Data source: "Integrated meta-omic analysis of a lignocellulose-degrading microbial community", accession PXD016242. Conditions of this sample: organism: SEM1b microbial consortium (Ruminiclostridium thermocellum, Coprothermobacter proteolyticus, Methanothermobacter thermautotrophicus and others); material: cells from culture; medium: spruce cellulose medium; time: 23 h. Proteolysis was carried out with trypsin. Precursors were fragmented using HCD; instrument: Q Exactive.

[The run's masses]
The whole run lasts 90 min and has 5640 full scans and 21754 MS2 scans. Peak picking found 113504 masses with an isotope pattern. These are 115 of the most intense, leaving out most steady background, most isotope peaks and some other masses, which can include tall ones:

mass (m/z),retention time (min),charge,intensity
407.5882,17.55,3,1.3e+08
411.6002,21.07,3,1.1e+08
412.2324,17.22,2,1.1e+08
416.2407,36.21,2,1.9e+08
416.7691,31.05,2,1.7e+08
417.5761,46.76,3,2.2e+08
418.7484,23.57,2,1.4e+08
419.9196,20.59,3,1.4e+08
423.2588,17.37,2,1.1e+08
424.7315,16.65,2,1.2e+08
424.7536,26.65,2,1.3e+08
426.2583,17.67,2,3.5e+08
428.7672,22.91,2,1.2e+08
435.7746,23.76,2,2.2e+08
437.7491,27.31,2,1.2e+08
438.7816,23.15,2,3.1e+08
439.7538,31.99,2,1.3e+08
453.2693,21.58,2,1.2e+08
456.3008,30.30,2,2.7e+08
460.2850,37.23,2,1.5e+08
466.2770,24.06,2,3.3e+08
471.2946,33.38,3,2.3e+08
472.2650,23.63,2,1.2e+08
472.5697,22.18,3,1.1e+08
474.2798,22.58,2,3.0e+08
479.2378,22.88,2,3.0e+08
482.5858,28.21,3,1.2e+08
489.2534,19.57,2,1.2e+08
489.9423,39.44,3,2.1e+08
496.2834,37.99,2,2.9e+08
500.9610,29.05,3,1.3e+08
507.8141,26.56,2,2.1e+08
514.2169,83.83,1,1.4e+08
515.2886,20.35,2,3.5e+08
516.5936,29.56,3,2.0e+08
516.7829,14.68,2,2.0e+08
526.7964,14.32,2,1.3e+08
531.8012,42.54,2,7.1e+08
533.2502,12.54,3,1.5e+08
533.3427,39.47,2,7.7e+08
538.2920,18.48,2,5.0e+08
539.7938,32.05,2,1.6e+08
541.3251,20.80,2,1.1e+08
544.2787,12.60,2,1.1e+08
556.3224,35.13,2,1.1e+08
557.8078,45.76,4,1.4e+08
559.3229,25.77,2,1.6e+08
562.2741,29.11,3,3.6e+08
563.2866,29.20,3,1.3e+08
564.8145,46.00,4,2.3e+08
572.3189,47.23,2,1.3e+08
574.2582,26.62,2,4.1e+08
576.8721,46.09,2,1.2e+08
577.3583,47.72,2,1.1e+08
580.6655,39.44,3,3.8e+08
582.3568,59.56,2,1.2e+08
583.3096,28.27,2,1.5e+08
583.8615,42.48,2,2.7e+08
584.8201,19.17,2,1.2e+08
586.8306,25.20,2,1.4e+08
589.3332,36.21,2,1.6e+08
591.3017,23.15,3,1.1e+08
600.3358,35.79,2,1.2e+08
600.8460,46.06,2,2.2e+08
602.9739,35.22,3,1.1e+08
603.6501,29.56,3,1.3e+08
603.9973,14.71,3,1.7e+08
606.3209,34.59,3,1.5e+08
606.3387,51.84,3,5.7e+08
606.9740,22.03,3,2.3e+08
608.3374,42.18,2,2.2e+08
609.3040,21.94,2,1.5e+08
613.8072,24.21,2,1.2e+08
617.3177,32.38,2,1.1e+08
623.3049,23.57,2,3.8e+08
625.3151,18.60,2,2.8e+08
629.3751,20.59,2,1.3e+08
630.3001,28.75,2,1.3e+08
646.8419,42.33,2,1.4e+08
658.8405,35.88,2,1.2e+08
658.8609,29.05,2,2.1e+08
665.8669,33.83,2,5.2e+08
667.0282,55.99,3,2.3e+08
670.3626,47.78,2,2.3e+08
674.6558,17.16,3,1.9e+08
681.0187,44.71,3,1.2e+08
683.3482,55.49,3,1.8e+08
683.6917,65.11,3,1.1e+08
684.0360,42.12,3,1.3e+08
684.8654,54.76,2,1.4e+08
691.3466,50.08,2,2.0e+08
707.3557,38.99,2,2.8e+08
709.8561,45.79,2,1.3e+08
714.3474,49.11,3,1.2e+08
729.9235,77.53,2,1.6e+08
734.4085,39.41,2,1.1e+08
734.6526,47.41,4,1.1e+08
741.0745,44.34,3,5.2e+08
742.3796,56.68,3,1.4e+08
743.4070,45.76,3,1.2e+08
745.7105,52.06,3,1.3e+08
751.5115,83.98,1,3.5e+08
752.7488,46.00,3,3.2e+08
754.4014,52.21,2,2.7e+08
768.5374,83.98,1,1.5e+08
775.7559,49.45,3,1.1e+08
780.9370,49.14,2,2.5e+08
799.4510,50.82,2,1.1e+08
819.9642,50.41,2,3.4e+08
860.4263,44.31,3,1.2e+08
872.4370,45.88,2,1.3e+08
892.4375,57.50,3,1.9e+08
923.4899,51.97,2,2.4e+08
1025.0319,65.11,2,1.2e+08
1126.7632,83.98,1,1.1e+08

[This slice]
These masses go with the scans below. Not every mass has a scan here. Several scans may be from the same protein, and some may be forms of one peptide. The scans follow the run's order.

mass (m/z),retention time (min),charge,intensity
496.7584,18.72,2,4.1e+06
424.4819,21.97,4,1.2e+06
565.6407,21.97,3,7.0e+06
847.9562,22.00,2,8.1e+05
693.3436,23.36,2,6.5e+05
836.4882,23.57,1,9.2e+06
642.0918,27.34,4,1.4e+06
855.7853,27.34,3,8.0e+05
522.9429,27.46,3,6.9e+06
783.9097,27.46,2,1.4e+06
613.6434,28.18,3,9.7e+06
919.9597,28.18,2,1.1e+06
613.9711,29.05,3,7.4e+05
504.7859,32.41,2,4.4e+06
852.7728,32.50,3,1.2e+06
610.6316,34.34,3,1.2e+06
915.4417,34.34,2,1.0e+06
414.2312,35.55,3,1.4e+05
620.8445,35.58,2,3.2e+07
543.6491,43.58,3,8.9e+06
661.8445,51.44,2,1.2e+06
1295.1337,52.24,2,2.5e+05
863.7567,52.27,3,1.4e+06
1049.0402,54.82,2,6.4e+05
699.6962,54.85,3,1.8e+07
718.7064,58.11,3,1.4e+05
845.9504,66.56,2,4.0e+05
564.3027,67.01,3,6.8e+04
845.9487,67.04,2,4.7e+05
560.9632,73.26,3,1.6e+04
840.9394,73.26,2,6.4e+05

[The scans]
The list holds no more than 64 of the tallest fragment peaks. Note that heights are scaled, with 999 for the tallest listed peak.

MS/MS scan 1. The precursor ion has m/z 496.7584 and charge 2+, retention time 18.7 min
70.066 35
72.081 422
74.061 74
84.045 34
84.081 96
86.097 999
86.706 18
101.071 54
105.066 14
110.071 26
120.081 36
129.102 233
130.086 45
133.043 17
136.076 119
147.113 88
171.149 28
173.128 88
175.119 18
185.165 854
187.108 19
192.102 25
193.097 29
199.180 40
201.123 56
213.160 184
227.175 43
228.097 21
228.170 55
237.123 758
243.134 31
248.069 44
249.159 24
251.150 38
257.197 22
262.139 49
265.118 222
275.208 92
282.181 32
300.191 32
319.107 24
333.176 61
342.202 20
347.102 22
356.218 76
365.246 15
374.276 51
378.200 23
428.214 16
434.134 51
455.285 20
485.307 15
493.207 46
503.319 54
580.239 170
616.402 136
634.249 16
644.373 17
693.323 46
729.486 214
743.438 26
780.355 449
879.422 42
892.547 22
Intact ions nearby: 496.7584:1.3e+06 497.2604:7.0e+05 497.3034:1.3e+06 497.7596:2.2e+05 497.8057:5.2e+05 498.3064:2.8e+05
Identified fragments: y1 = 147.113, y2 = 262.139, y3 = 333.176, y4 = 493.207, y5 = 580.239, y6 = 693.323, y7 = 780.355, y8 = 879.422, b2 = 213.160, b3 = 300.191, y1-H2O = 129.102, y1-NH3 = 130.086, b3-H2O = 282.181, a2 = 185.165, SI-CO internal = 173.128, VS internal = 187.108, SI internal = 201.123, SC[Carbamidomethyl] internal = 248.069, SC[Carbamidomethyl]A internal = 319.107, C[Carbamidomethyl]AD internal = 347.102, SC[Carbamidomethyl]AD internal = 434.134, immonium V = 72.081, immonium K-NH3 = 84.081, immonium L/I = 86.097, immonium C(cam) = 133.043
Rank 1: LVSISC[Carbamidomethyl]ADK
Confidence in the match: confident
Source protein: Acetylornithine aminotransferase (argD, A3DGK8, Acetivibrio thermocellus)
Likely interfering peptide: TYIIEVKK [z=2] - b2 = 265.118, y2 = 275.208, y3 = 374.276, b3 = 378.200, y4 = 503.319, y5 = 616.402, y6 = 729.486, y7 = 892.547

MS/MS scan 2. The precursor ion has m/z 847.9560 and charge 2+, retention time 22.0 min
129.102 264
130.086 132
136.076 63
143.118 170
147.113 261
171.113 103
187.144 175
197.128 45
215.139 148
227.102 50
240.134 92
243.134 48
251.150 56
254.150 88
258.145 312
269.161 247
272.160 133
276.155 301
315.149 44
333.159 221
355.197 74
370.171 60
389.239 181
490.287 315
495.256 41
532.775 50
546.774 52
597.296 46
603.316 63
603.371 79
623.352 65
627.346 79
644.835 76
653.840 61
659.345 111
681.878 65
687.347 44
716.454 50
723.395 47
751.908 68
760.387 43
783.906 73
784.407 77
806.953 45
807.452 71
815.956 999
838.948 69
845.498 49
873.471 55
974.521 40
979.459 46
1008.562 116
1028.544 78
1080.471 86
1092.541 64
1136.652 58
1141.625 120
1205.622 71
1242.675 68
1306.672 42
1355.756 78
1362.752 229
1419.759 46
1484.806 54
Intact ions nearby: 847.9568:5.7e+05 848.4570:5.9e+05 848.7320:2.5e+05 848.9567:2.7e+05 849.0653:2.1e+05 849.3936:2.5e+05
Identified fragments: y1 = 147.113, y2 = 276.155, y3 = 389.239, y4 = 490.287, y5 = 603.371, y6 = 716.454, y7 = 845.498, y8 = 1008.562, y9 = 1136.652, y11 = 1362.752, y11 2+ = 681.878, y13 2+ = 783.906, b3 = 333.159, b6 = 687.347, b8 = 979.459, b9 = 1092.541, b9 2+ = 546.774, b10 = 1205.622, b10 2+ = 603.316, b11 = 1306.672, b11 2+ = 653.840, b12 = 1419.759, y1-H2O = 129.102, y1-NH3 = 130.086, y2-H2O = 258.145, y13-CH4SO 2+ = 751.908, b3-CH4SO = 269.161, b3-H2O = 315.149, b5-CH4SO = 495.256, b6-CH4SO = 623.352, b9-CH4SO = 1028.544, b10-CH4SO = 1141.625, b11-CH4SO = 1242.675, b11-H2O 2+ = 644.835, b12-CH4SO = 1355.756, b13-CH4SO = 1484.806, precursor-CH4SO 2+ = 815.956, precursor-H2O 2+ = 838.948, IT-CO internal = 187.144, IT-H2O internal = 197.128, IT internal = 215.139, PE internal = 227.102, EI internal = 243.134, PEK internal = 355.197, PEKYEI internal = 760.387, immonium Y = 136.076, y13 2+ 13C = 784.407
Rank 1: KGM[Oxidation]PEKYEIITLEK
Confidence in the match: confident
Source protein: Acetylornithine aminotransferase (argD, A3DGK8, Acetivibrio thermocellus)

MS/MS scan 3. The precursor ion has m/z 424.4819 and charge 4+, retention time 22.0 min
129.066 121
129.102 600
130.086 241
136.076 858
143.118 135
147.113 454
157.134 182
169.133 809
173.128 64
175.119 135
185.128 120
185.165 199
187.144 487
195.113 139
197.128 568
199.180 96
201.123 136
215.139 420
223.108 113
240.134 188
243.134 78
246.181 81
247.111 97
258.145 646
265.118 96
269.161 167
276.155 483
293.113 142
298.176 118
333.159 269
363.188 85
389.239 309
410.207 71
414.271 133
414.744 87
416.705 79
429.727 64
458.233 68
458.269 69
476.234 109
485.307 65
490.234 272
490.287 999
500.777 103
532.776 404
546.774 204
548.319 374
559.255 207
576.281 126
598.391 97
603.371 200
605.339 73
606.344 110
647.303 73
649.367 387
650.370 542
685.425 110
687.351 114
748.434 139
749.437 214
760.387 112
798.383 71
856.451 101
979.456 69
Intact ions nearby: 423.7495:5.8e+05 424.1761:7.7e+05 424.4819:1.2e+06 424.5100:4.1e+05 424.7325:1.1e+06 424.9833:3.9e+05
Same neutral mass as scan 2, in a different charge state and at about the same time. Recurring here: that scan's b6, b8, b9 2+, y1, y2, y3, y4 and y5.
Identified fragments: y1 = 147.113, y2 = 276.155, y3 = 389.239, y4 = 490.287, y5 = 603.371, b3 = 333.159, b5 = 559.255, b6 = 687.351, b8 = 979.456, b8 2+ = 490.234, b9 2+ = 546.774, y1-H2O = 129.102, y1-NH3 = 130.086, y2-H2O = 258.145, y7-NH3 2+ = 414.744, b3-CH4SO = 269.161, b7-H2O 2+ = 416.705, PEKYE internal = 647.303, PEKYEI internal = 760.387, immonium Y = 136.076
Rank 1: KGM[Oxidation]PEKYEIITLEK
Confidence in the match: confident
Source protein: Acetylornithine aminotransferase (argD, A3DGK8, Acetivibrio thermocellus)

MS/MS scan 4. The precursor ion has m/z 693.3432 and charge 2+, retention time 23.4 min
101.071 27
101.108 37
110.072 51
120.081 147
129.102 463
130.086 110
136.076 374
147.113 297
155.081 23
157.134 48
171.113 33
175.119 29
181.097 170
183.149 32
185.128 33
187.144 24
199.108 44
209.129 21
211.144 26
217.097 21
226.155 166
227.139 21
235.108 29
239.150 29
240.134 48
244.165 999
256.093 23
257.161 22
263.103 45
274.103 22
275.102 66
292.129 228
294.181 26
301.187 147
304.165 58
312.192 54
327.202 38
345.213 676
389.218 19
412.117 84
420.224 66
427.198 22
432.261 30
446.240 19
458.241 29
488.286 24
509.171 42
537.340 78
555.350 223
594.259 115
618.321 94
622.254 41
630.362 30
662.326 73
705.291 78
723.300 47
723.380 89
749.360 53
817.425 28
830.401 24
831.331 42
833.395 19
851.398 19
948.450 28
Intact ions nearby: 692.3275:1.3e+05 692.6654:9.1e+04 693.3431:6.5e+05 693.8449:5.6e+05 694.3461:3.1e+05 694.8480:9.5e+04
Identified fragments: y1 = 147.113, y2 = 244.165, y3 = 345.213, y5 = 555.350, b2 = 292.129, b3 = 420.224, b6 = 831.331, y1-H2O = 129.102, y1-NH3 = 130.086, y2-H2O = 226.155, y2-NH3 = 227.139, y3-H2O = 327.202, y5-H2O = 537.340, y7-H2O = 851.398, y8-H2O = 948.450, b2-NH3 = 275.102, b5-H2O = 662.326, TP-CO internal = 171.113, TP-H2O internal = 181.097, PL-CO internal = 183.149, TP internal = 199.108, PL internal = 211.144, QK internal = 257.161, PLT-H2O internal = 294.181, PLT internal = 312.192, KPY internal = 389.218, PYC[Trioxidation] internal = 412.117, PYC[Trioxidation]P internal = 509.171, PYC[Trioxidation]PL internal = 622.254, PYC[Trioxidation]PLT internal = 723.300, immonium Q = 101.071, immonium K = 101.108, immonium Y = 136.076
Rank 1: YQKPYC[Trioxidation]PLTPK
Confidence in the match: fairly confident
Source protein: Acetylornithine aminotransferase (argD, A3DGK8, Acetivibrio thermocellus)

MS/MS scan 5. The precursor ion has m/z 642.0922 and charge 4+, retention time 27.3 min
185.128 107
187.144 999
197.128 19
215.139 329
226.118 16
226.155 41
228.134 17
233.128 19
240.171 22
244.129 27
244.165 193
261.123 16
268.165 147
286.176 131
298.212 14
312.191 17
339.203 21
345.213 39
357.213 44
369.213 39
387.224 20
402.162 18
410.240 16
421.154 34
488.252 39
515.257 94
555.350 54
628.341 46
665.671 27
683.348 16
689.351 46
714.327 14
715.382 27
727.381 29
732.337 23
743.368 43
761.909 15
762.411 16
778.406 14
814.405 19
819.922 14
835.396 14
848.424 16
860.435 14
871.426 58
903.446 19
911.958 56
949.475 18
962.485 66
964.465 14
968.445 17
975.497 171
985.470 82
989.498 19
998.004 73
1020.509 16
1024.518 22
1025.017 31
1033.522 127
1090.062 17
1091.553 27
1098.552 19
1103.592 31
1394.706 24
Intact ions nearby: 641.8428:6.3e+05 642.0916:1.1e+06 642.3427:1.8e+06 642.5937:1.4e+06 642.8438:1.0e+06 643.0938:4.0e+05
Compared with scan 4, the neutral mass is about 1179.67 Da heavier. The peaks in common include that scan's y2, y3 and y5.
Identified fragments: y2 = 244.165, y3 = 345.213, y5 = 555.350, y6 = 715.382, y8 = 975.497, y8 2+ = 488.252, y9 = 1103.592, y11 = 1394.706, y12 2+ = 761.909, y15 2+ = 911.958, y16 2+ = 962.485, y17 2+ = 998.004, y17 3+ = 665.671, y18 2+ = 1033.522, y18 3+ = 689.351, y19 2+ = 1090.062, b2 = 215.139, b3 = 286.176, b4 = 387.224, y2-H2O = 226.155, y7-H2O = 860.435, y15-NH3 2+ = 903.446, y17-NH3 2+ = 989.498, y18-H2O 2+ = 1024.518, y18-NH3 2+ = 1025.017, b2-H2O = 197.128, b3-H2O = 268.165, b4-H2O = 369.213, a2 = 187.144, LA internal = 185.128, PY-CO internal = 233.128, DK internal = 244.129, PY internal = 261.123, PLT internal = 312.191, ATIA internal = 357.213, TGQD internal = 402.162, PYC[Carbamidomethyl] internal = 421.154, PYC[Carbamidomethyl]PLT internal = 732.337, y12 2+ 13C = 762.411
Rank 1: TLATIAATGQDKYQKPYC[Carbamidomethyl]PLTPK
Confidence in the match: confident
Source protein: Acetylornithine aminotransferase (argD, A3DGK8, Acetivibrio thermocellus)

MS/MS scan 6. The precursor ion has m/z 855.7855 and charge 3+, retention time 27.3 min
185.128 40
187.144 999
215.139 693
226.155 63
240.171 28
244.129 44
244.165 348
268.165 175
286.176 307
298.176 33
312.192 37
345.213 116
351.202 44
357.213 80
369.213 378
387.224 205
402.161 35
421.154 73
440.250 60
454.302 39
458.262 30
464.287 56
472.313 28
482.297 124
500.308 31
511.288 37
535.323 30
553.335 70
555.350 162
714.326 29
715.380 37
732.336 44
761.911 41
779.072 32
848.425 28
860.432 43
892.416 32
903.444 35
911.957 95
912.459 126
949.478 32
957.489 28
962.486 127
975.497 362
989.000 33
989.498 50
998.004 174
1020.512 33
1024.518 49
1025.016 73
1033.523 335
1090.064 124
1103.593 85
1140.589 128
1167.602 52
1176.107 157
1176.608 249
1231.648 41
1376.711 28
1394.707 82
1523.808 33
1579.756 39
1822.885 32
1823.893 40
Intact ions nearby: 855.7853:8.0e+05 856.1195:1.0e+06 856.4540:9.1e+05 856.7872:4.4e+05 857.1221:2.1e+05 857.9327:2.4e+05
The same neutral mass as scan 5, in a different charge state and at about the same time. Shared peaks include that scan's y9, y11, y12 2+, y15 2+, y16 2+, y17 2+, y18 2+ and y19 2+.
Identified fragments: y2 = 244.165, y3 = 345.213, y5 = 555.350, y6 = 715.380, y8 = 975.497, y9 = 1103.593, y10 = 1231.648, y11 = 1394.707, y12 2+ = 761.911, y15 2+ = 911.957, y16 2+ = 962.486, y17 2+ = 998.004, y18 2+ = 1033.523, y19 2+ = 1090.064, y20 2+ = 1140.589, y21 2+ = 1176.107, b2 = 215.139, b3 = 286.176, b4 = 387.224, b5 = 500.308, y2-H2O = 226.155, y7-H2O = 860.432, y8-H2O = 957.489, y11-H2O = 1376.711, y15-NH3 2+ = 903.444, y17-H2O 2+ = 989.000, y17-NH3 2+ = 989.498, y18-H2O 2+ = 1024.518, y18-NH3 2+ = 1025.016, y21-NH3 2+ = 1167.602, b3-H2O = 268.165, b4-H2O = 369.213, b5-H2O = 482.297, b6-H2O = 553.335, a2 = 187.144, a5 = 472.313, LA internal = 185.128, DK internal = 244.129, PLT internal = 312.192, ATIA internal = 357.213, TGQD internal = 402.161, PYC[Carbamidomethyl] internal = 421.154, PYC[Carbamidomethyl]PLT internal = 732.336, y15 2+ 13C = 912.459, y21 2+ 13C = 1176.608
Rank 1: TLATIAATGQDKYQKPYC[Carbamidomethyl]PLTPK
Confidence in the match: confident
Source protein: Acetylornithine aminotransferase (argD, A3DGK8, Acetivibrio thermocellus)

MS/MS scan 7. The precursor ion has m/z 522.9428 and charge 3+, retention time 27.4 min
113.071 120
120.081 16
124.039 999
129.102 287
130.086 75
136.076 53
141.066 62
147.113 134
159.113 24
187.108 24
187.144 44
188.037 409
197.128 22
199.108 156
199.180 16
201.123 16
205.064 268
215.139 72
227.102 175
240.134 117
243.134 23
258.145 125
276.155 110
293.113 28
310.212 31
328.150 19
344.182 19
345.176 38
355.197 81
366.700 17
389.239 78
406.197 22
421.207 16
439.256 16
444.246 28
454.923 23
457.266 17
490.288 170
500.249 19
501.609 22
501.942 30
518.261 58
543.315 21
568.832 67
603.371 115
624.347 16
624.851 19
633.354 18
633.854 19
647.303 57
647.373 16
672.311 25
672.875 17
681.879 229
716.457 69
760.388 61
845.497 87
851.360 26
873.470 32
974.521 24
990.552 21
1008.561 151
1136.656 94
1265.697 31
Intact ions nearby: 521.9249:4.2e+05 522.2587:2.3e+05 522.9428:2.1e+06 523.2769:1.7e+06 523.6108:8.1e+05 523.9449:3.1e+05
Against scan 2, this peptide measures about 128.09 Da lighter. The peaks in common include that scan's y3, y4, y5, y6, y7, y8, y9 and y11 2+. Moved by the same mass: that scan's b3 to 205.064 (b2 here), b8 to 851.360 (b7 here).
Identified fragments: y1 = 147.113, y2 = 276.155, y3 = 389.239, y4 = 490.288, y5 = 603.371, y6 = 716.457, y7 = 845.497, y8 = 1008.561, y9 = 1136.656, y9 2+ = 568.832, y10 = 1265.697, y10 2+ = 633.354, y11 2+ = 681.879, y11 3+ = 454.923, b2 = 205.064, b7 = 851.360, y1-H2O = 129.102, y1-NH3 = 130.086, y2-H2O = 258.145, y8-H2O = 990.552, y10-H2O 2+ = 624.347, y11-H2O 2+ = 672.875, b2-CH4SO = 141.066, precursor-CH4SO 3+ = 501.609, TLE internal = 344.182, PEK internal = 355.197, YEI internal = 406.197, EKY internal = 421.207, EIIT internal = 457.266, PEKY internal = 518.261, PEKYE internal = 647.303, PEKYEI internal = 760.388, immonium Y = 136.076, precursor-CH4SO 3+ 13C = 501.942, y10-H2O 2+ 13C = 624.851, y10 2+ 13C = 633.854
Rank 1: GM[Oxidation]PEKYEIITLEK
Confidence in the match: confident
Source protein: Acetylornithine aminotransferase (argD, A3DGK8, Acetivibrio thermocellus)

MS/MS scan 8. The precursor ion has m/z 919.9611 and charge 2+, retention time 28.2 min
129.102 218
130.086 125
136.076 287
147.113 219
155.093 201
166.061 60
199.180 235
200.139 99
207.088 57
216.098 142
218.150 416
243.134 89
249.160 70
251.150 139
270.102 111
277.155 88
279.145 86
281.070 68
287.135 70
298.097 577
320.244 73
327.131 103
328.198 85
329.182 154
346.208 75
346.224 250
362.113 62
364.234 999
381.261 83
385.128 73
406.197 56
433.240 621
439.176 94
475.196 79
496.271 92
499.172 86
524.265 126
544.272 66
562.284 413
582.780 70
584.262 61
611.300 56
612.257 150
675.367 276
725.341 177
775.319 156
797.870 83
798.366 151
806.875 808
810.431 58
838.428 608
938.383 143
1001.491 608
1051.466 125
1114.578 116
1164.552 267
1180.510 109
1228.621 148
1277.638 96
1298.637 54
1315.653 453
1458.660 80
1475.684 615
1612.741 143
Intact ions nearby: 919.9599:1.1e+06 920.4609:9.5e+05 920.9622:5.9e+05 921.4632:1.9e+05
Identified fragments: y1 = 147.113, y2 = 218.150, y3 = 346.208, y4 = 433.240, y5 = 562.284, y6 = 675.367, y9 = 1114.578, y10 = 1228.621, y11 = 1315.653, y12 = 1475.684, y13 = 1612.741, y13 2+ = 806.875, b3 = 364.234, b4 = 524.265, b5 = 611.300, b6 = 725.341, b7 = 838.428, b8 = 1001.491, b9 = 1164.552, b9 2+ = 582.780, b10 = 1277.638, y1-H2O = 129.102, y1-NH3 = 130.086, y2-H2O = 200.139, y3-H2O = 328.198, y3-NH3 = 329.182, y5-H2O = 544.272, y11-NH3 = 1298.637, y12-NH3 = 1458.660, y13-H2O 2+ = 797.870, y13-NH3 2+ = 798.366, b3-H2O = 346.224, a2 = 199.180, a4 = 496.271, a7 = 810.431, SQ internal = 216.098, IE internal = 243.134, LY-CO internal = 249.160, IH internal = 251.150, HC[Carbamidomethyl]-CO internal = 270.102, LY internal = 277.155, SQA internal = 287.135, HC[Carbamidomethyl] internal = 298.097, YY internal = 327.131, C[Carbamidomethyl]SN internal = 362.113, HC[Carbamidomethyl]S internal = 385.128, YIE internal = 406.197, C[Carbamidomethyl]SNL internal = 475.196, HC[Carbamidomethyl]SN internal = 499.172, immonium Y = 136.076
Rank 1: LIHC[Carbamidomethyl]SNLYYIESQAK
Confidence in the match: confident
Source protein: Acetylornithine aminotransferase (argD, A3DGK8, Acetivibrio thermocellus)

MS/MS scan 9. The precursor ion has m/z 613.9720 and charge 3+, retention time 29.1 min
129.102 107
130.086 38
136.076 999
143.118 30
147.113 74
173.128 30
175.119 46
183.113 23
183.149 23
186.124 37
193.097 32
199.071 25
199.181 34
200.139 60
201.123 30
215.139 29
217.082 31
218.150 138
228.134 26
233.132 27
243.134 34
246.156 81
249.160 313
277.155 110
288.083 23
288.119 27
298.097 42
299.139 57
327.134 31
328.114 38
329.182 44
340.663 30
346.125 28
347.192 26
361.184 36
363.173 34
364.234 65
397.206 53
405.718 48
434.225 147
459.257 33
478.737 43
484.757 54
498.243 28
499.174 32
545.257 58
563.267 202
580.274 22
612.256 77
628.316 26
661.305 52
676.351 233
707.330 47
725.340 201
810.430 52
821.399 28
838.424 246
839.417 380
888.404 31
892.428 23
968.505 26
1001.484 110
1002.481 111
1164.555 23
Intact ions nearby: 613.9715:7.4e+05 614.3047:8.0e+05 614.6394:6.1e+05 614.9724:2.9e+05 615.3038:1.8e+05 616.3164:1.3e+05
Against scan 8, the neutral mass is about 0.99 Da heavier. Recurring here: that scan's b3, b6, b7, b8, b9, y1 and y2. Shifted by that mass: scan 8's y3 to 347.192, y4 to 434.225, y5 to 563.267, y6 to 676.351.
Identified fragments: y1 = 147.113, y2 = 218.150, y3 = 347.192, y4 = 434.225, y5 = 563.267, y6 = 676.351, y7 = 839.417, y8 = 1002.481, b3 = 364.234, b6 = 725.340, b6 2+ = 363.173, b7 = 838.424, b8 = 1001.484, b9 = 1164.555, y1-H2O = 129.102, y1-NH3 = 130.086, y2-H2O = 200.139, y2-NH3 = 201.123, y3-H2O = 329.182, y5-H2O = 545.257, b6-H2O = 707.330, b7-NH3 = 821.399, a2 = 199.181, a7 = 810.430, ES-H2O internal = 199.071, IE-CO internal = 215.139, ES internal = 217.082, NL internal = 228.134, IE internal = 243.134, LY-CO internal = 249.160, LY internal = 277.155, SQ[Deamidated]A internal = 288.119, HC[Carbamidomethyl] internal = 298.097, YY-CO internal = 299.139, YY internal = 327.134, ESQ[Deamidated]-H2O internal = 328.114, ESQ[Deamidated] internal = 346.125, HC[Carbamidomethyl]SN internal = 499.174, immonium Y = 136.076
Rank 1: LIHC[Carbamidomethyl]SNLYYIESQ[Deamidated]AK
Confidence in the match: confident
Source protein: Acetylornithine aminotransferase (argD, A3DGK8, Acetivibrio thermocellus)

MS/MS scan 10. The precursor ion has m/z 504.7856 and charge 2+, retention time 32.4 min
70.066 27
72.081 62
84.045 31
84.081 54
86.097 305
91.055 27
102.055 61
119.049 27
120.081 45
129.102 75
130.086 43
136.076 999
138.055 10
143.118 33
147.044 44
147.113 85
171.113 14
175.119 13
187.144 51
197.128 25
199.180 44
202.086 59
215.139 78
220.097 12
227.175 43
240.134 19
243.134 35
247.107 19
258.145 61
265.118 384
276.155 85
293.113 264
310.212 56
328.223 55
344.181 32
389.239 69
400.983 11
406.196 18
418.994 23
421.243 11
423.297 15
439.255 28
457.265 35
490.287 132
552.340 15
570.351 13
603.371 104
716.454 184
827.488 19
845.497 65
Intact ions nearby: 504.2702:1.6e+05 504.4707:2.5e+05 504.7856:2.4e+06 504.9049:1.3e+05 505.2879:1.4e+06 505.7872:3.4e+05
Compared with scan 7, the neutral mass is about 558.25 Da lighter. Shared peaks include that scan's y1, y2, y3, y4, y5, y6 and y7. Moved by the same mass: that scan's b7 to 293.113 (b2 here).
Identified fragments: y1 = 147.113, y2 = 276.155, y3 = 389.239, y4 = 490.287, y5 = 603.371, y6 = 716.454, y7 = 845.497, b2 = 293.113, b3 = 406.196, y1-H2O = 129.102, y1-NH3 = 130.086, y2-H2O = 258.145, y7-H2O = 827.488, a2 = 265.118, IT-CO internal = 187.144, IT-H2O internal = 197.128, II-CO internal = 199.180, IT internal = 215.139, II internal = 227.175, EI internal = 243.134, IIT-H2O internal = 310.212, IIT internal = 328.223, TLE internal = 344.181, EIIT internal = 457.265, immonium E-H2O = 84.045, immonium K-NH3 = 84.081, immonium L/I = 86.097, immonium E = 102.055, immonium Y = 136.076
Rank 1: YEIITLEK
Confidence in the match: confident
Source protein: Acetylornithine aminotransferase (argD, A3DGK8, Acetivibrio thermocellus)

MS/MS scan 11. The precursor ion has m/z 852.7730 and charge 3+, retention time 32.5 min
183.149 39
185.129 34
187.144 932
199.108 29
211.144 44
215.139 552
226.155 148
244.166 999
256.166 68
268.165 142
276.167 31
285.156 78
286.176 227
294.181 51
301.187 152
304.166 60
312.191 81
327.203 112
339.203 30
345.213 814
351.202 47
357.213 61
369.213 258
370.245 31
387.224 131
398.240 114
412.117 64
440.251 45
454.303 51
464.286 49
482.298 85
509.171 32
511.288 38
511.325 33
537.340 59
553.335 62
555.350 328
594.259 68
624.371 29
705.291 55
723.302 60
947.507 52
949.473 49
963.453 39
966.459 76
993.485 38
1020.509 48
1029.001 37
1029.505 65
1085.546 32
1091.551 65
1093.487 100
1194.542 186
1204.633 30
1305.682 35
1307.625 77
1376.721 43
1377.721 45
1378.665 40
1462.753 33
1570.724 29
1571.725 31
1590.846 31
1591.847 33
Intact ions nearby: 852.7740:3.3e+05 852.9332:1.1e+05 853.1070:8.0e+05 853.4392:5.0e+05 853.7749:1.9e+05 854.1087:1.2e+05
Identified fragments: y2 = 244.166, y3 = 345.213, y5 = 555.350, y8 = 966.459, y17 2+ = 993.485, y18 2+ = 1029.001, y19 2+ = 1085.546, b2 = 215.139, b3 = 286.176, b4 = 387.224, b14 = 1462.753, b15 = 1590.846, y2-H2O = 226.155, y3-H2O = 327.203, y5-H2O = 537.340, b3-H2O = 268.165, b4-H2O = 369.213, b5-H2O = 482.298, b6-H2O = 553.335, b7-H2O = 624.371, a2 = 187.144, PL-CO internal = 183.149, LA internal = 185.129, TP internal = 199.108, PL internal = 211.144, IAA internal = 256.166, PLT-H2O internal = 294.181, PLT internal = 312.191, ATIA internal = 357.213, PYC[Trioxidation] internal = 412.117, PYC[Trioxidation]P internal = 509.171, PYC[Trioxidation]PLT internal = 723.302, y18 2+ 13C = 1029.505, b15 13C = 1591.847
Rank 1: TLATIAATGQDKYQKPYC[Trioxidation]PLTPK
Confidence in the match: tentative
Source protein: Acetylornithine aminotransferase (argD, A3DGK8, Acetivibrio thermocellus), if the peptide is right

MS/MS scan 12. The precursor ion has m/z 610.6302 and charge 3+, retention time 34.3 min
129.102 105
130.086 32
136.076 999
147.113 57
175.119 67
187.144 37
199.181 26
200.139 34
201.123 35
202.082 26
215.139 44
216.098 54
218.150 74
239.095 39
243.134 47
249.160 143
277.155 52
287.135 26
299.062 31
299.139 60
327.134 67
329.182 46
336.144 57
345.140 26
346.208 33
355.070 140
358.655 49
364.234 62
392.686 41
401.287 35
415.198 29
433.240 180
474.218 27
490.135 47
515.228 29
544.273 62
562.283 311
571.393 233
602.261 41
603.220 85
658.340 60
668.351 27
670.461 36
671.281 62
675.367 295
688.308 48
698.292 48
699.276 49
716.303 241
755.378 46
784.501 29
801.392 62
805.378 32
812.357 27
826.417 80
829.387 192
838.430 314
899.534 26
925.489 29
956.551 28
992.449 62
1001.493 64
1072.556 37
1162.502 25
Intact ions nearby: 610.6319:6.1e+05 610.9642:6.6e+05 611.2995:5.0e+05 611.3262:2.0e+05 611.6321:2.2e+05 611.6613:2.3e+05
Against scan 8, this peptide measures about 9.04 Da lighter. The peaks in common include scan 8's b3, y1, y2, y3, y4, y5 and y6. Shifted by that mass: that scan's b4 to 515.228, b5 to 602.261, b6 to 716.303, b7 to 829.387, b8 to 992.449.
Identified fragments: y1 = 147.113, y2 = 218.150, y3 = 346.208, y4 = 433.240, y5 = 562.283, y6 = 675.367, y7 = 838.430, y8 = 1001.493, b3 = 364.234, b4 = 515.228, b5 = 602.261, b6 = 716.303, b6 2+ = 358.655, b7 = 829.387, b7 2+ = 415.198, b8 = 992.449, y1-H2O = 129.102, y1-NH3 = 130.086, y2-H2O = 200.139, y2-NH3 = 201.123, y3-NH3 = 329.182, y5-H2O = 544.273, b6-H2O = 698.292, b6-NH3 = 699.276, b7-NH3 = 812.357, a2 = 199.181, a6 = 688.308, a7 = 801.392, SN internal = 202.082, IE-CO internal = 215.139, SQ internal = 216.098, IE internal = 243.134, LY-CO internal = 249.160, LY internal = 277.155, SQA internal = 287.135, YY-CO internal = 299.139, YY internal = 327.134, ESQ internal = 345.140, HC[Trioxidation]SN internal = 490.135, immonium Y = 136.076
Rank 1: LIHC[Trioxidation]SNLYYIESQAK
Confidence in the match: fairly confident
Source protein: Acetylornithine aminotransferase (argD, A3DGK8, Acetivibrio thermocellus)

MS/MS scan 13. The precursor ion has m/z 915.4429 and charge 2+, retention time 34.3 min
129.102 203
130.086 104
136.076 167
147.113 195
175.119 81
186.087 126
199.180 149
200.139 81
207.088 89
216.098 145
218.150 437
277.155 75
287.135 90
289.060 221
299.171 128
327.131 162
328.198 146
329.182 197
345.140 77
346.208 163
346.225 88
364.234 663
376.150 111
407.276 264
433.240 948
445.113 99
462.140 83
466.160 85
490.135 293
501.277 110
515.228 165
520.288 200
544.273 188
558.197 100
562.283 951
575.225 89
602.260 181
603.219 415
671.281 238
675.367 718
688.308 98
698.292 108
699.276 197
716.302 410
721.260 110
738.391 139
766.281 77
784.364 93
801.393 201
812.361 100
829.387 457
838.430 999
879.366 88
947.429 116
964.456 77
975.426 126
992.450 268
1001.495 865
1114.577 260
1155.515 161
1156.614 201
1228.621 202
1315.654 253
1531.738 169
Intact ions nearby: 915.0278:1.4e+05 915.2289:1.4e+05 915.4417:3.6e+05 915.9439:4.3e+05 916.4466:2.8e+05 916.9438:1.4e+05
Same neutral mass as scan 12, at another charge and at about the same time. Recurring here: scan 12's y1, y2, y3, y4, y5, y6, y7 and y8.
Identified fragments: y1 = 147.113, y2 = 218.150, y3 = 346.208, y4 = 433.240, y5 = 562.283, y6 = 675.367, y7 = 838.430, y8 = 1001.495, y9 = 1114.577, y10 = 1228.621, y11 = 1315.654, b3 = 364.234, b4 = 515.228, b5 = 602.260, b6 = 716.302, b7 = 829.387, b8 = 992.450, b9 = 1155.515, y1-H2O = 129.102, y1-NH3 = 130.086, y2-H2O = 200.139, y3-H2O = 328.198, y3-NH3 = 329.182, y5-H2O = 544.273, b3-H2O = 346.225, b6-H2O = 698.292, b6-NH3 = 699.276, b7-NH3 = 812.361, b8-NH3 = 975.426, a2 = 199.180, a6 = 688.308, a7 = 801.393, a8 = 964.456, SQ internal = 216.098, LY internal = 277.155, SQA internal = 287.135, HC[Trioxidation] internal = 289.060, ESQ-H2O internal = 327.131, ESQ internal = 345.140, C[Trioxidation]SNL internal = 466.160, HC[Trioxidation]SN internal = 490.135, immonium Y = 136.076
Rank 1: LIHC[Trioxidation]SNLYYIESQAK
Confidence in the match: fairly confident
Source protein: Acetylornithine aminotransferase (argD, A3DGK8, Acetivibrio thermocellus)

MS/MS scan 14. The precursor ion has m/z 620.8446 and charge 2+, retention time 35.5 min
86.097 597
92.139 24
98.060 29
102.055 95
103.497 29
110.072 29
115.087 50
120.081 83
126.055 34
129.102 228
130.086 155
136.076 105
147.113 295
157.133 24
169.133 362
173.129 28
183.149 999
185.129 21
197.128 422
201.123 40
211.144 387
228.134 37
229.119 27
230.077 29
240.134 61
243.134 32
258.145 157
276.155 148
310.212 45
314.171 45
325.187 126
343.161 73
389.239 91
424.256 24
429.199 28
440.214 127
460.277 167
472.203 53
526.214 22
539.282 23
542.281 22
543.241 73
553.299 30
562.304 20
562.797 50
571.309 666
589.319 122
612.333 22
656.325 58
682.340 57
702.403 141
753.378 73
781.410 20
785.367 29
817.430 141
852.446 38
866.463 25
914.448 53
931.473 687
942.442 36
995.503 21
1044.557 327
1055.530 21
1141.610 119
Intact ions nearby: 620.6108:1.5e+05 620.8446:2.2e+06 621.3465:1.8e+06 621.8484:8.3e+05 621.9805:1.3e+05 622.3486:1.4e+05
Identified fragments: y1 = 147.113, y2 = 276.155, y3 = 389.239, y4 = 460.277, y5 = 589.319, y6 = 702.403, y7 = 817.430, y8 = 931.473, y9 = 1044.557, y10 = 1141.610, y10 2+ = 571.309, b2 = 197.128, b3 = 310.212, b4 = 424.256, b5 = 539.282, b7 = 781.410, b8 = 852.446, y1-H2O = 129.102, y1-NH3 = 130.086, y2-H2O = 258.145, y8-NH3 = 914.448, y10-H2O 2+ = 562.304, y10-NH3 2+ = 562.797, a2 = 169.133, precursor-NH3 2+ = 612.333, AL-CO internal = 157.133, PI-CO internal = 183.149, AL internal = 185.129, DL-CO internal = 201.123, PI internal = 211.144, IN internal = 228.134, DL internal = 229.119, ND internal = 230.077, LE internal = 243.134, LEA internal = 314.171, PIN internal = 325.187, IND internal = 343.161, DLEA internal = 429.199, PIND internal = 440.214, NDLE internal = 472.203, PINDL internal = 553.299, PINDLE internal = 682.340, immonium L/I = 86.097, immonium E = 102.055
Rank 1: VPINDLEALEK
Confidence in the match: confident
Source protein: Acetylornithine aminotransferase (argD, A3DGK8, Acetivibrio thermocellus)

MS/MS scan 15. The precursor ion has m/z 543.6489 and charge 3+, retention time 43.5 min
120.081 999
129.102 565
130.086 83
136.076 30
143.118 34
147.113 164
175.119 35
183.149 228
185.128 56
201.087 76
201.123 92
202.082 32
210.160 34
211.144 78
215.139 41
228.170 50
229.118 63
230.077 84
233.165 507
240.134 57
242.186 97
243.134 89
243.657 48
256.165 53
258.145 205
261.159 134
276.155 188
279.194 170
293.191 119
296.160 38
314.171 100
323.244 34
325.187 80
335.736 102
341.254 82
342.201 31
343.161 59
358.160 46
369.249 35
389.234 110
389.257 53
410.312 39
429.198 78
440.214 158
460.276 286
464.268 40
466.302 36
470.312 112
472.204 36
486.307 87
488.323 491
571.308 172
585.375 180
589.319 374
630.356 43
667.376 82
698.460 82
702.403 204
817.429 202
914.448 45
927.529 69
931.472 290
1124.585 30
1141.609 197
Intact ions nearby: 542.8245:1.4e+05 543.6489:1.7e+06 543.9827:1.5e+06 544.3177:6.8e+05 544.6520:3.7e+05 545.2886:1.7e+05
Compared with scan 14, this peptide measures about 388.25 Da heavier. The peaks in common include scan 14's y2, y4, y5, y6, y7, y8, y10 and y10 2+. Shifted by that mass: that scan's b2 to 585.375 (b5 here), b3 to 698.460 (b6 here), b5 to 927.529 (b8 here).
Identified fragments: y1 = 147.113, y2 = 276.155, y4 = 460.276, y5 = 589.319, y6 = 702.403, y7 = 817.429, y8 = 931.472, y10 = 1141.609, y10 2+ = 571.308, b2 = 261.159, b3 = 389.257, b4 = 488.323, b5 = 585.375, b5 2+ = 293.191, b6 = 698.460, b8 = 927.529, b8 2+ = 464.268, y1-H2O = 129.102, y1-NH3 = 130.086, y2-H2O = 258.145, y8-NH3 = 914.448, y10-NH3 = 1124.585, b4-H2O = 470.312, a2 = 233.165, PI-CO internal = 183.149, AL internal = 185.128, EA internal = 201.087, DL-CO internal = 201.123, ND-CO internal = 202.082, PI internal = 211.144, LE-CO internal = 215.139, KV internal = 228.170, DL internal = 229.118, ND internal = 230.077, LK internal = 242.186, LE internal = 243.134, LEA-H2O internal = 296.160, LEA internal = 314.171, PIN internal = 325.187, LKV internal = 341.254, IND internal = 343.161, DLE internal = 358.160, DLEA internal = 429.198, PIND internal = 440.214, NDLE internal = 472.204, immonium F = 120.081
Rank 1: FLKVPINDLEALEK
Confidence in the match: confident
Source protein: Acetylornithine aminotransferase (argD, A3DGK8, Acetivibrio thermocellus)

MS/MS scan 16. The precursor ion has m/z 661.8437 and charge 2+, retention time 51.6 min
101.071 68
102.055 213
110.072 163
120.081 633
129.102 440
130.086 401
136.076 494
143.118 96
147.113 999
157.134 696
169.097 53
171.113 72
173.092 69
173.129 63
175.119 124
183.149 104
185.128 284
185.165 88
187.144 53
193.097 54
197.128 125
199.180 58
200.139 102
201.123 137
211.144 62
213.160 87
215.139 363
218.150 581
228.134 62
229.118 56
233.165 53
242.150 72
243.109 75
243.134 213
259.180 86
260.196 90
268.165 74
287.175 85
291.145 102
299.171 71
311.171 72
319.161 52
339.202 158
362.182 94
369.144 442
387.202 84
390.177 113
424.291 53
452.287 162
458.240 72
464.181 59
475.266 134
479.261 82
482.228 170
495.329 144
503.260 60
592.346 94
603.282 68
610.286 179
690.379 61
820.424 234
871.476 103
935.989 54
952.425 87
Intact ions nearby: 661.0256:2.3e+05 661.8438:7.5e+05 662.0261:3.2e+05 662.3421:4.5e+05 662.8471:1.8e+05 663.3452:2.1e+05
Identified fragments: y1 = 147.113, y2 = 218.150, y3 = 369.144, y4 = 482.228, y6 = 610.286, y8 = 820.424, b2 = 185.128, b3 = 242.150, b4 = 299.171, b6 = 503.260, y1-H2O = 129.102, y1-NH3 = 130.086, y2-H2O = 200.139, y2-NH3 = 201.123, a2 = 157.134, a6 = 475.266, LG-CO internal = 143.118, LG internal = 171.113, PI-CO internal = 183.149, PI internal = 211.144, LGG internal = 228.134, PIG internal = 268.165, PIGA internal = 339.202, PIGAL internal = 452.287, PIGALC[Trioxidation] internal = 603.282, immonium F = 120.081
Rank 1: ALGGGFPIGALC[Trioxidation]AK
Confidence in the match: fairly confident
Source protein: Acetylornithine aminotransferase (argD, A3DGK8, Acetivibrio thermocellus)

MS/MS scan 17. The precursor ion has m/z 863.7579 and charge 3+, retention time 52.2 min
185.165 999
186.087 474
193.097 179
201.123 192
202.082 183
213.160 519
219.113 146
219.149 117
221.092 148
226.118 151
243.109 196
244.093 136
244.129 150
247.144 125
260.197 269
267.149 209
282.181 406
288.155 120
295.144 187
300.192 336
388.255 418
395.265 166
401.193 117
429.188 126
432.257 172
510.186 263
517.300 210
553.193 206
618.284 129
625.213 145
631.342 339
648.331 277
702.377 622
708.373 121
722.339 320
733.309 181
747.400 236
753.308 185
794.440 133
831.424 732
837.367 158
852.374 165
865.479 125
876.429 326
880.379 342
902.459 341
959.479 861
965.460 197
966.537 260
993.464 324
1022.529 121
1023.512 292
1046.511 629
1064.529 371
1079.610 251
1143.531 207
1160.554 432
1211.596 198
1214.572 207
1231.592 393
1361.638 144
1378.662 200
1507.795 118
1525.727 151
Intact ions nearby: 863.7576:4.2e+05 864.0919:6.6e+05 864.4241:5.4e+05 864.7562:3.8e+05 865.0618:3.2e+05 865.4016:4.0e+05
Identified fragments: y2 = 260.197, y4 = 388.255, y5 = 517.300, y6 = 631.342, y7 = 702.377, y8 = 831.424, y9 = 902.459, y10 = 959.479, y11 = 1046.511, y12 = 1160.554, y13 = 1231.592, y14 = 1378.662, y15 = 1525.727, b2 = 213.160, b3 = 300.192, b7 = 722.339, b8 = 837.367, b9 = 965.460, b10 = 1064.529, b11 = 1211.596, y12-NH3 = 1143.531, y13-NH3 = 1214.572, y14-NH3 = 1361.638, b3-H2O = 282.181, b4-H2O = 395.265, a2 = 185.165, AN internal = 186.087, SI internal = 201.123, NS internal = 202.082, FA internal = 219.113, VF-CO internal = 219.149, NE internal = 244.093, DK internal = 244.129, VF internal = 247.144, FF-CO internal = 267.149, SIS internal = 288.155, FF internal = 295.144
Rank 1: LVSISC[Trioxidation]ADKVFFANSGAEANEGAIK
Confidence in the match: fairly confident
Source protein: Acetylornithine aminotransferase (argD, A3DGK8, Acetivibrio thermocellus)

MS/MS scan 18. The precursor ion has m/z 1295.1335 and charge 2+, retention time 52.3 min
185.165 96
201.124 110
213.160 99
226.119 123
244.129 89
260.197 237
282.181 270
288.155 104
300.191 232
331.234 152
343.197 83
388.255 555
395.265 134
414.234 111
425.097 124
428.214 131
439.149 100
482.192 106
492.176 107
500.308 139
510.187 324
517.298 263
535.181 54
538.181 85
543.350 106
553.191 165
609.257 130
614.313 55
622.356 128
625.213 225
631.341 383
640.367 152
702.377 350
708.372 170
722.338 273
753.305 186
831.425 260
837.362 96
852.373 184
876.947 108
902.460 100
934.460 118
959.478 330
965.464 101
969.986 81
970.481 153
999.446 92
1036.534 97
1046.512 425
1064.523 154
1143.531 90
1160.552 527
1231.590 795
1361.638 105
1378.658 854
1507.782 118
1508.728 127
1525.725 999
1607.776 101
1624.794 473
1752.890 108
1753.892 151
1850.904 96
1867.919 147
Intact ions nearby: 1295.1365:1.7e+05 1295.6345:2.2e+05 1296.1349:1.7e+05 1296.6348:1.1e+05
The same neutral mass as scan 17, in a different charge state and at about the same time. The peaks in common include that scan's y8, y9, y10, y11, y12, y13, y14 and y15.
Identified fragments: y2 = 260.197, y3 = 331.234, y4 = 388.255, y5 = 517.298, y6 = 631.341, y7 = 702.377, y8 = 831.425, y9 = 902.460, y10 = 959.478, y11 = 1046.512, y12 = 1160.552, y13 = 1231.590, y14 = 1378.658, y15 = 1525.725, y16 = 1624.794, y17 = 1752.890, y17 2+ = 876.947, y18 = 1867.919, y18 2+ = 934.460, y19 2+ = 969.986, b2 = 213.160, b3 = 300.191, b5 = 500.308, b7 = 722.338, b8 = 837.362, b9 = 965.464, b10 = 1064.523, y6-NH3 = 614.313, y12-NH3 = 1143.531, y14-NH3 = 1361.638, y16-NH3 = 1607.776, y18-NH3 = 1850.904, b3-H2O = 282.181, b4-H2O = 395.265, a2 = 185.165, a10 = 1036.534, SI internal = 201.124, DK internal = 244.129, SIS internal = 288.155, DKV internal = 343.197, ADKV internal = 414.234, SC[Trioxidation]AD internal = 425.097, SISC[Trioxidation] internal = 439.149, y19 2+ 13C = 970.481, y17 13C = 1753.892
Rank 1: LVSISC[Trioxidation]ADKVFFANSGAEANEGAIK
Confidence in the match: fairly confident
Source protein: Acetylornithine aminotransferase (argD, A3DGK8, Acetivibrio thermocellus)

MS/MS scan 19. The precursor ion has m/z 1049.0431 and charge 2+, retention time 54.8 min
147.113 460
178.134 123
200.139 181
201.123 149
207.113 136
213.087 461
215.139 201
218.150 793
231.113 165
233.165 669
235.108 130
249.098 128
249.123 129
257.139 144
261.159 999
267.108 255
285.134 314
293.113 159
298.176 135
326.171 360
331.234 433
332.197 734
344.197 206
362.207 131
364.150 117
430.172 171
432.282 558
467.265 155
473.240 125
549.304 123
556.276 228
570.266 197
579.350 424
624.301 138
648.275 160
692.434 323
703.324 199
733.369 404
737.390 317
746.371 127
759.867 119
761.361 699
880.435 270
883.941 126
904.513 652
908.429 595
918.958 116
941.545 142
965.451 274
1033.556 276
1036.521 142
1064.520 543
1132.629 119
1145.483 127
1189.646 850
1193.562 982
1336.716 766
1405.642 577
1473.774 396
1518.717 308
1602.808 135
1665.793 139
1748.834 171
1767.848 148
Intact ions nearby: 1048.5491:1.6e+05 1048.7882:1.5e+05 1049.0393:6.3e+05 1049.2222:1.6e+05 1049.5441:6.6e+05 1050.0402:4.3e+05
Identified fragments: y1 = 147.113, y2 = 218.150, y3 = 331.234, y4 = 432.282, y5 = 579.350, y6 = 692.434, y8 = 904.513, y9 = 1033.556, y10 = 1132.629, y11 = 1189.646, y12 = 1336.716, y13 = 1473.774, y13 2+ = 737.390, y14 = 1602.808, y16 2+ = 918.958, b2 = 261.159, b3 = 332.197, b5 = 624.301, b6 = 761.361, b7 = 908.429, b8 = 965.451, b9 = 1064.520, b10 = 1193.562, b12 = 1405.642, b12 2+ = 703.324, b13 = 1518.717, b13 2+ = 759.867, b14 = 1665.793, y2-H2O = 200.139, y2-NH3 = 201.123, b15-H2O = 1748.834, a2 = 233.165, a6 = 733.369, a7 = 880.435, a9 = 1036.521, AY-CO internal = 207.113, PD internal = 213.087, TL internal = 215.139, FT-H2O internal = 231.113, AY internal = 235.108, EH-H2O internal = 249.098, FT internal = 249.123, HF-CO internal = 257.139, EH internal = 267.108, HF internal = 285.134, YE internal = 293.113, VEP internal = 326.171, IFT-H2O internal = 344.197, IFT internal = 362.207, AYE internal = 364.150, YEH internal = 430.172, PDIF internal = 473.240
Rank 1: LFAYEHFGVEPDIFTLAK
Confidence in the match: confident
Source protein: Acetylornithine aminotransferase (argD, A3DGK8, Acetivibrio thermocellus)

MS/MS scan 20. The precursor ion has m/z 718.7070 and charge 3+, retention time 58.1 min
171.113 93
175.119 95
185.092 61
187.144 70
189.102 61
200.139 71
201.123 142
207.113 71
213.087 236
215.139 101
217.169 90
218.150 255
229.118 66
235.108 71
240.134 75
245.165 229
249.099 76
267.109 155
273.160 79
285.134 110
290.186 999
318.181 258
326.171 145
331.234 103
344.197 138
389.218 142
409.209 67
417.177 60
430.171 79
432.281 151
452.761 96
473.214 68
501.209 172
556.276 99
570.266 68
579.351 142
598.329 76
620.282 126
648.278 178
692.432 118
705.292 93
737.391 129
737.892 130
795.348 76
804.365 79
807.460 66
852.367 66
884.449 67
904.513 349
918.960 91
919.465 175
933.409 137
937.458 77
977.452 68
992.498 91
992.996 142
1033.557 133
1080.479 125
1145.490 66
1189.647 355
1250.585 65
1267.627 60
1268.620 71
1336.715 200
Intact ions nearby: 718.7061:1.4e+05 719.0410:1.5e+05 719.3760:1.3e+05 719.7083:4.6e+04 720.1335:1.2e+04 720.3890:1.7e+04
Relative to scan 19, this peptide measures about 57.03 Da heavier. The peaks in common include that scan's y5, y6, y8, y9, y11, y12, y13 2+ and y16 2+. Shifted by that mass: scan 19's b2 to 318.181, b3 to 389.218, b10 to 1250.585.
Identified fragments: y2 = 218.150, y3 = 331.234, y4 = 432.281, y5 = 579.351, y6 = 692.432, y7 = 807.460, y8 = 904.513, y8 2+ = 452.761, y9 = 1033.557, y11 = 1189.647, y12 = 1336.715, y13 2+ = 737.391, y16 2+ = 918.960, y17 2+ = 992.498, b1 = 171.113, b2 = 318.181, b3 = 389.218, b10 = 1250.585, y2-H2O = 200.139, y2-NH3 = 201.123, a2 = 290.186, PD-CO internal = 185.092, TL-CO internal = 187.144, AY-CO internal = 207.113, PD internal = 213.087, TL internal = 215.139, VE internal = 229.118, AY internal = 235.108, EH-H2O internal = 249.099, EH internal = 267.109, HF internal = 285.134, VEP internal = 326.171, YEH internal = 430.171, AYEH internal = 501.209, y13 2+ 13C = 737.892, y16 2+ 13C = 919.465, y17 2+ 13C = 992.996
Rank 1: [Carbamidomethyl]-LFAYEHFGVEPDIFTLAK
Confidence in the match: fairly confident
Source protein: Acetylornithine aminotransferase (argD, A3DGK8, Acetivibrio thermocellus)

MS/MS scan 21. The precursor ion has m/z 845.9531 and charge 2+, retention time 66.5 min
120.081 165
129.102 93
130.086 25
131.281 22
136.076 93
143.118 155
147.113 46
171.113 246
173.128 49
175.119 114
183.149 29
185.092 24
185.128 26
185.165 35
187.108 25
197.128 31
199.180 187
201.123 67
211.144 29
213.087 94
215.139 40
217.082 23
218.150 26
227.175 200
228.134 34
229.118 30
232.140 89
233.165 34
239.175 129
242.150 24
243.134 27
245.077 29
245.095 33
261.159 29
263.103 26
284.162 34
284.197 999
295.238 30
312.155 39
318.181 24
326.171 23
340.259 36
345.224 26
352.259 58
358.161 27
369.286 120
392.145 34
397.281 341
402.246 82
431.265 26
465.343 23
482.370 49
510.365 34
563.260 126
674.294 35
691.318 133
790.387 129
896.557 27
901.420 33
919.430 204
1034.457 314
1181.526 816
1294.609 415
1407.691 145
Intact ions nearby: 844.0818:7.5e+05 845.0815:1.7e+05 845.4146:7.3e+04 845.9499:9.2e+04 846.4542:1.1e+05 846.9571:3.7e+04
Identified fragments: y1 = 175.119, y2 = 232.140, y3 = 345.224, y4 = 402.246, y6 = 691.318, y7 = 790.387, y8 = 919.430, y9 = 1034.457, y10 = 1181.526, y11 = 1294.609, y12 = 1407.691, b2 = 171.113, b3 = 284.197, b4 = 397.281, b5 = 510.365, y6-NH3 = 674.294, y8-H2O = 901.420, a2 = 143.118, a4 = 369.286, a5 = 482.370, IL-CO internal = 199.180, EV-CO internal = 201.123, DE-CO internal = 217.082, IL internal = 227.175, GLG internal = 228.134, EV internal = 229.118, IF-CO internal = 233.165, DE internal = 245.077, IF internal = 261.159, FD internal = 263.103, ILL internal = 340.259, EVQ[Deamidated] internal = 358.161, FDE internal = 392.145, immonium F = 120.081
Rank 1: GILLIFDEVQ[Deamidated]C[Carbamidomethyl]GLGR
Confidence in the match: leaning
Source protein: Acetylornithine aminotransferase (argD, A3DGK8, Acetivibrio thermocellus), if the peptide is right

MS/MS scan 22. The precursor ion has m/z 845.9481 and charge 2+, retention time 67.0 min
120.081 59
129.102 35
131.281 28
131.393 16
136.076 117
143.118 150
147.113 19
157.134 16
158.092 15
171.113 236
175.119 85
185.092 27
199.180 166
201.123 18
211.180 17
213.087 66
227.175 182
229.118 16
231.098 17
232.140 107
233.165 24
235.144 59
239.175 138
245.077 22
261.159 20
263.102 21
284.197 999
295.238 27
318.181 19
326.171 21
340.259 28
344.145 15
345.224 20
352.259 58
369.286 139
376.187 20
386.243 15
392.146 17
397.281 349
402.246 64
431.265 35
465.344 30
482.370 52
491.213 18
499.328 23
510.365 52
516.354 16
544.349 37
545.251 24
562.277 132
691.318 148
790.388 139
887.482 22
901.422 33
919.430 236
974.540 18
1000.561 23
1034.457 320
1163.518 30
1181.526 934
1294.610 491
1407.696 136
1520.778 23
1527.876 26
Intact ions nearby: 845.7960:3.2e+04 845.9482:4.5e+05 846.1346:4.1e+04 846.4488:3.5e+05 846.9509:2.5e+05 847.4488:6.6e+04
Identified fragments: y1 = 175.119, y2 = 232.140, y3 = 345.224, y4 = 402.246, y5 = 562.277, y6 = 691.318, y7 = 790.388, y8 = 919.430, y9 = 1034.457, y10 = 1181.526, y11 = 1294.610, y12 = 1407.696, y13 = 1520.778, b2 = 171.113, b3 = 284.197, b4 = 397.281, b5 = 510.365, y1-NH3 = 158.092, y5-NH3 = 545.251, y8-H2O = 901.422, y10-H2O = 1163.518, a2 = 143.118, a4 = 369.286, a5 = 482.370, IL-CO internal = 199.180, EV-CO internal = 201.123, IL internal = 227.175, EV internal = 229.118, IF-CO internal = 233.165, DE internal = 245.077, IF internal = 261.159, FD internal = 263.102, ILL internal = 340.259, DEV internal = 344.145, IFD internal = 376.187, FDE internal = 392.146, FDEV internal = 491.213, immonium F = 120.081
Rank 1: GILLIFDEVQ[Deamidated]C[Carbamidomethyl]GLGR
Confidence in the match: confident
Source protein: Acetylornithine aminotransferase (argD, A3DGK8, Acetivibrio thermocellus)

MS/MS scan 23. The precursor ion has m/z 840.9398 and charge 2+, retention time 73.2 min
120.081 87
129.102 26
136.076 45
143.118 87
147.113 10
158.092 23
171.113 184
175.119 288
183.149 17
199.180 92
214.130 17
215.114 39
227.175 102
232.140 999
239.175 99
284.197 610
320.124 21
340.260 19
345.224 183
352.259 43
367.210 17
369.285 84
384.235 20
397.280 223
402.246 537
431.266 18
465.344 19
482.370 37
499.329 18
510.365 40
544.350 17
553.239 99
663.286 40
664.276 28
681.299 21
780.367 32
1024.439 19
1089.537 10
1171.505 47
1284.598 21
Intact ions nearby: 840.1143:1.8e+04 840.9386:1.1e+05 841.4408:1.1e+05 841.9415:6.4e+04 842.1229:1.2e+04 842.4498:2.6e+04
Against scan 22, this peptide measures about 10.02 Da lighter. Shared peaks include scan 22's b2, b3, b4, b5, y1, y2, y3 and y4. Moved by the same mass: scan 22's y6 to 681.299, y7 to 780.367, y9 to 1024.439, y10 to 1171.505, y11 to 1284.598.
Identified fragments: y1 = 175.119, y2 = 232.140, y3 = 345.224, y4 = 402.246, y5 = 553.239, y6 = 681.299, y7 = 780.367, y9 = 1024.439, y10 = 1171.505, y11 = 1284.598, b2 = 171.113, b3 = 284.197, b4 = 397.280, b5 = 510.365, y1-NH3 = 158.092, y2-H2O = 214.130, y2-NH3 = 215.114, y4-H2O = 384.235, y6-NH3 = 664.276, a2 = 143.118, a4 = 369.285, a5 = 482.370, IL-CO internal = 199.180, IL internal = 227.175, ILL internal = 340.260, immonium F = 120.081
Rank 1: GILLIFDEVQC[Trioxidation]GLGR
Confidence in the match: fairly confident
Source protein: Acetylornithine aminotransferase (argD, A3DGK8, Acetivibrio thermocellus)

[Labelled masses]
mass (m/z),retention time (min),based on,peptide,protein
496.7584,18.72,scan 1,LVSISC[Carbamidomethyl]ADK,argD
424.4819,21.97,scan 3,KGM[Oxidation]PEKYEIITLEK,argD
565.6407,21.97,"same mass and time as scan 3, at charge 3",KGM[Oxidation]PEKYEIITLEK,argD
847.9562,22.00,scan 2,KGM[Oxidation]PEKYEIITLEK,argD
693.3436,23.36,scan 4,YQKPYC[Trioxidation]PLTPK,argD
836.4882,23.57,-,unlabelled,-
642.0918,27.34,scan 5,TLATIAATGQDKYQKPYC[Carbamidomethyl]PLTPK,argD
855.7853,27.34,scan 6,TLATIAATGQDKYQKPYC[Carbamidomethyl]PLTPK,argD
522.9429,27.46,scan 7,GM[Oxidation]PEKYEIITLEK,argD
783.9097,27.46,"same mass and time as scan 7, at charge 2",GM[Oxidation]PEKYEIITLEK,argD
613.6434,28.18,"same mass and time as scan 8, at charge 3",LIHC[Carbamidomethyl]SNLYYIESQAK,argD
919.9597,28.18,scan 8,LIHC[Carbamidomethyl]SNLYYIESQAK,argD
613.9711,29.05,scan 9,LIHC[Carbamidomethyl]SNLYYIESQ[Deamidated]AK,argD
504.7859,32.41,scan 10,YEIITLEK,argD
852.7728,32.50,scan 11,TLATIAATGQDKYQKPYC[Trioxidation]PLTPK (only a guess),"argD, if the peptide is right"
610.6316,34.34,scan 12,LIHC[Trioxidation]SNLYYIESQAK,argD
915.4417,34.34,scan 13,LIHC[Trioxidation]SNLYYIESQAK,argD
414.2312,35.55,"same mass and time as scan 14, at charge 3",VPINDLEALEK,argD
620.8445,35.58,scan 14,VPINDLEALEK,argD
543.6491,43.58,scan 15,FLKVPINDLEALEK,argD
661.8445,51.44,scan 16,ALGGGFPIGALC[Trioxidation]AK,argD
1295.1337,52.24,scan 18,LVSISC[Trioxidation]ADKVFFANSGAEANEGAIK,argD
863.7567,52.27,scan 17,LVSISC[Trioxidation]ADKVFFANSGAEANEGAIK,argD
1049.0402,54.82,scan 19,LFAYEHFGVEPDIFTLAK,argD
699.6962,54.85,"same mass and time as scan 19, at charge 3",LFAYEHFGVEPDIFTLAK,argD
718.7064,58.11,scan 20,[Carbamidomethyl]-LFAYEHFGVEPDIFTLAK,argD
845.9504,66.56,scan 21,GILLIFDEVQ[Deamidated]C[Carbamidomethyl]GLGR (uncertain),"argD, if the peptide is right"
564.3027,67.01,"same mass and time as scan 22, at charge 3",GILLIFDEVQ[Deamidated]C[Carbamidomethyl]GLGR,argD
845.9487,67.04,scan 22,GILLIFDEVQ[Deamidated]C[Carbamidomethyl]GLGR,argD
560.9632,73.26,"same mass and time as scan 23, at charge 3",GILLIFDEVQC[Trioxidation]GLGR,argD
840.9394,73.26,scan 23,GILLIFDEVQC[Trioxidation]GLGR,argD

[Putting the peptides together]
- Scans 1, 2, 3, 4, 5, 6, 7, 8, 9, 10, 12, 13, 14, 15, 16, 17, 18, 19, 20, 22 and 23: 13 peptides of Acetylornithine aminotransferase (argD, A3DGK8, Acetivibrio thermocellus). These scans cover residues 72-86, 91-115, 124-137, 143-179, 218-232 and 236-267 of its 400 residues. Scans 11 and 21 may belong here too.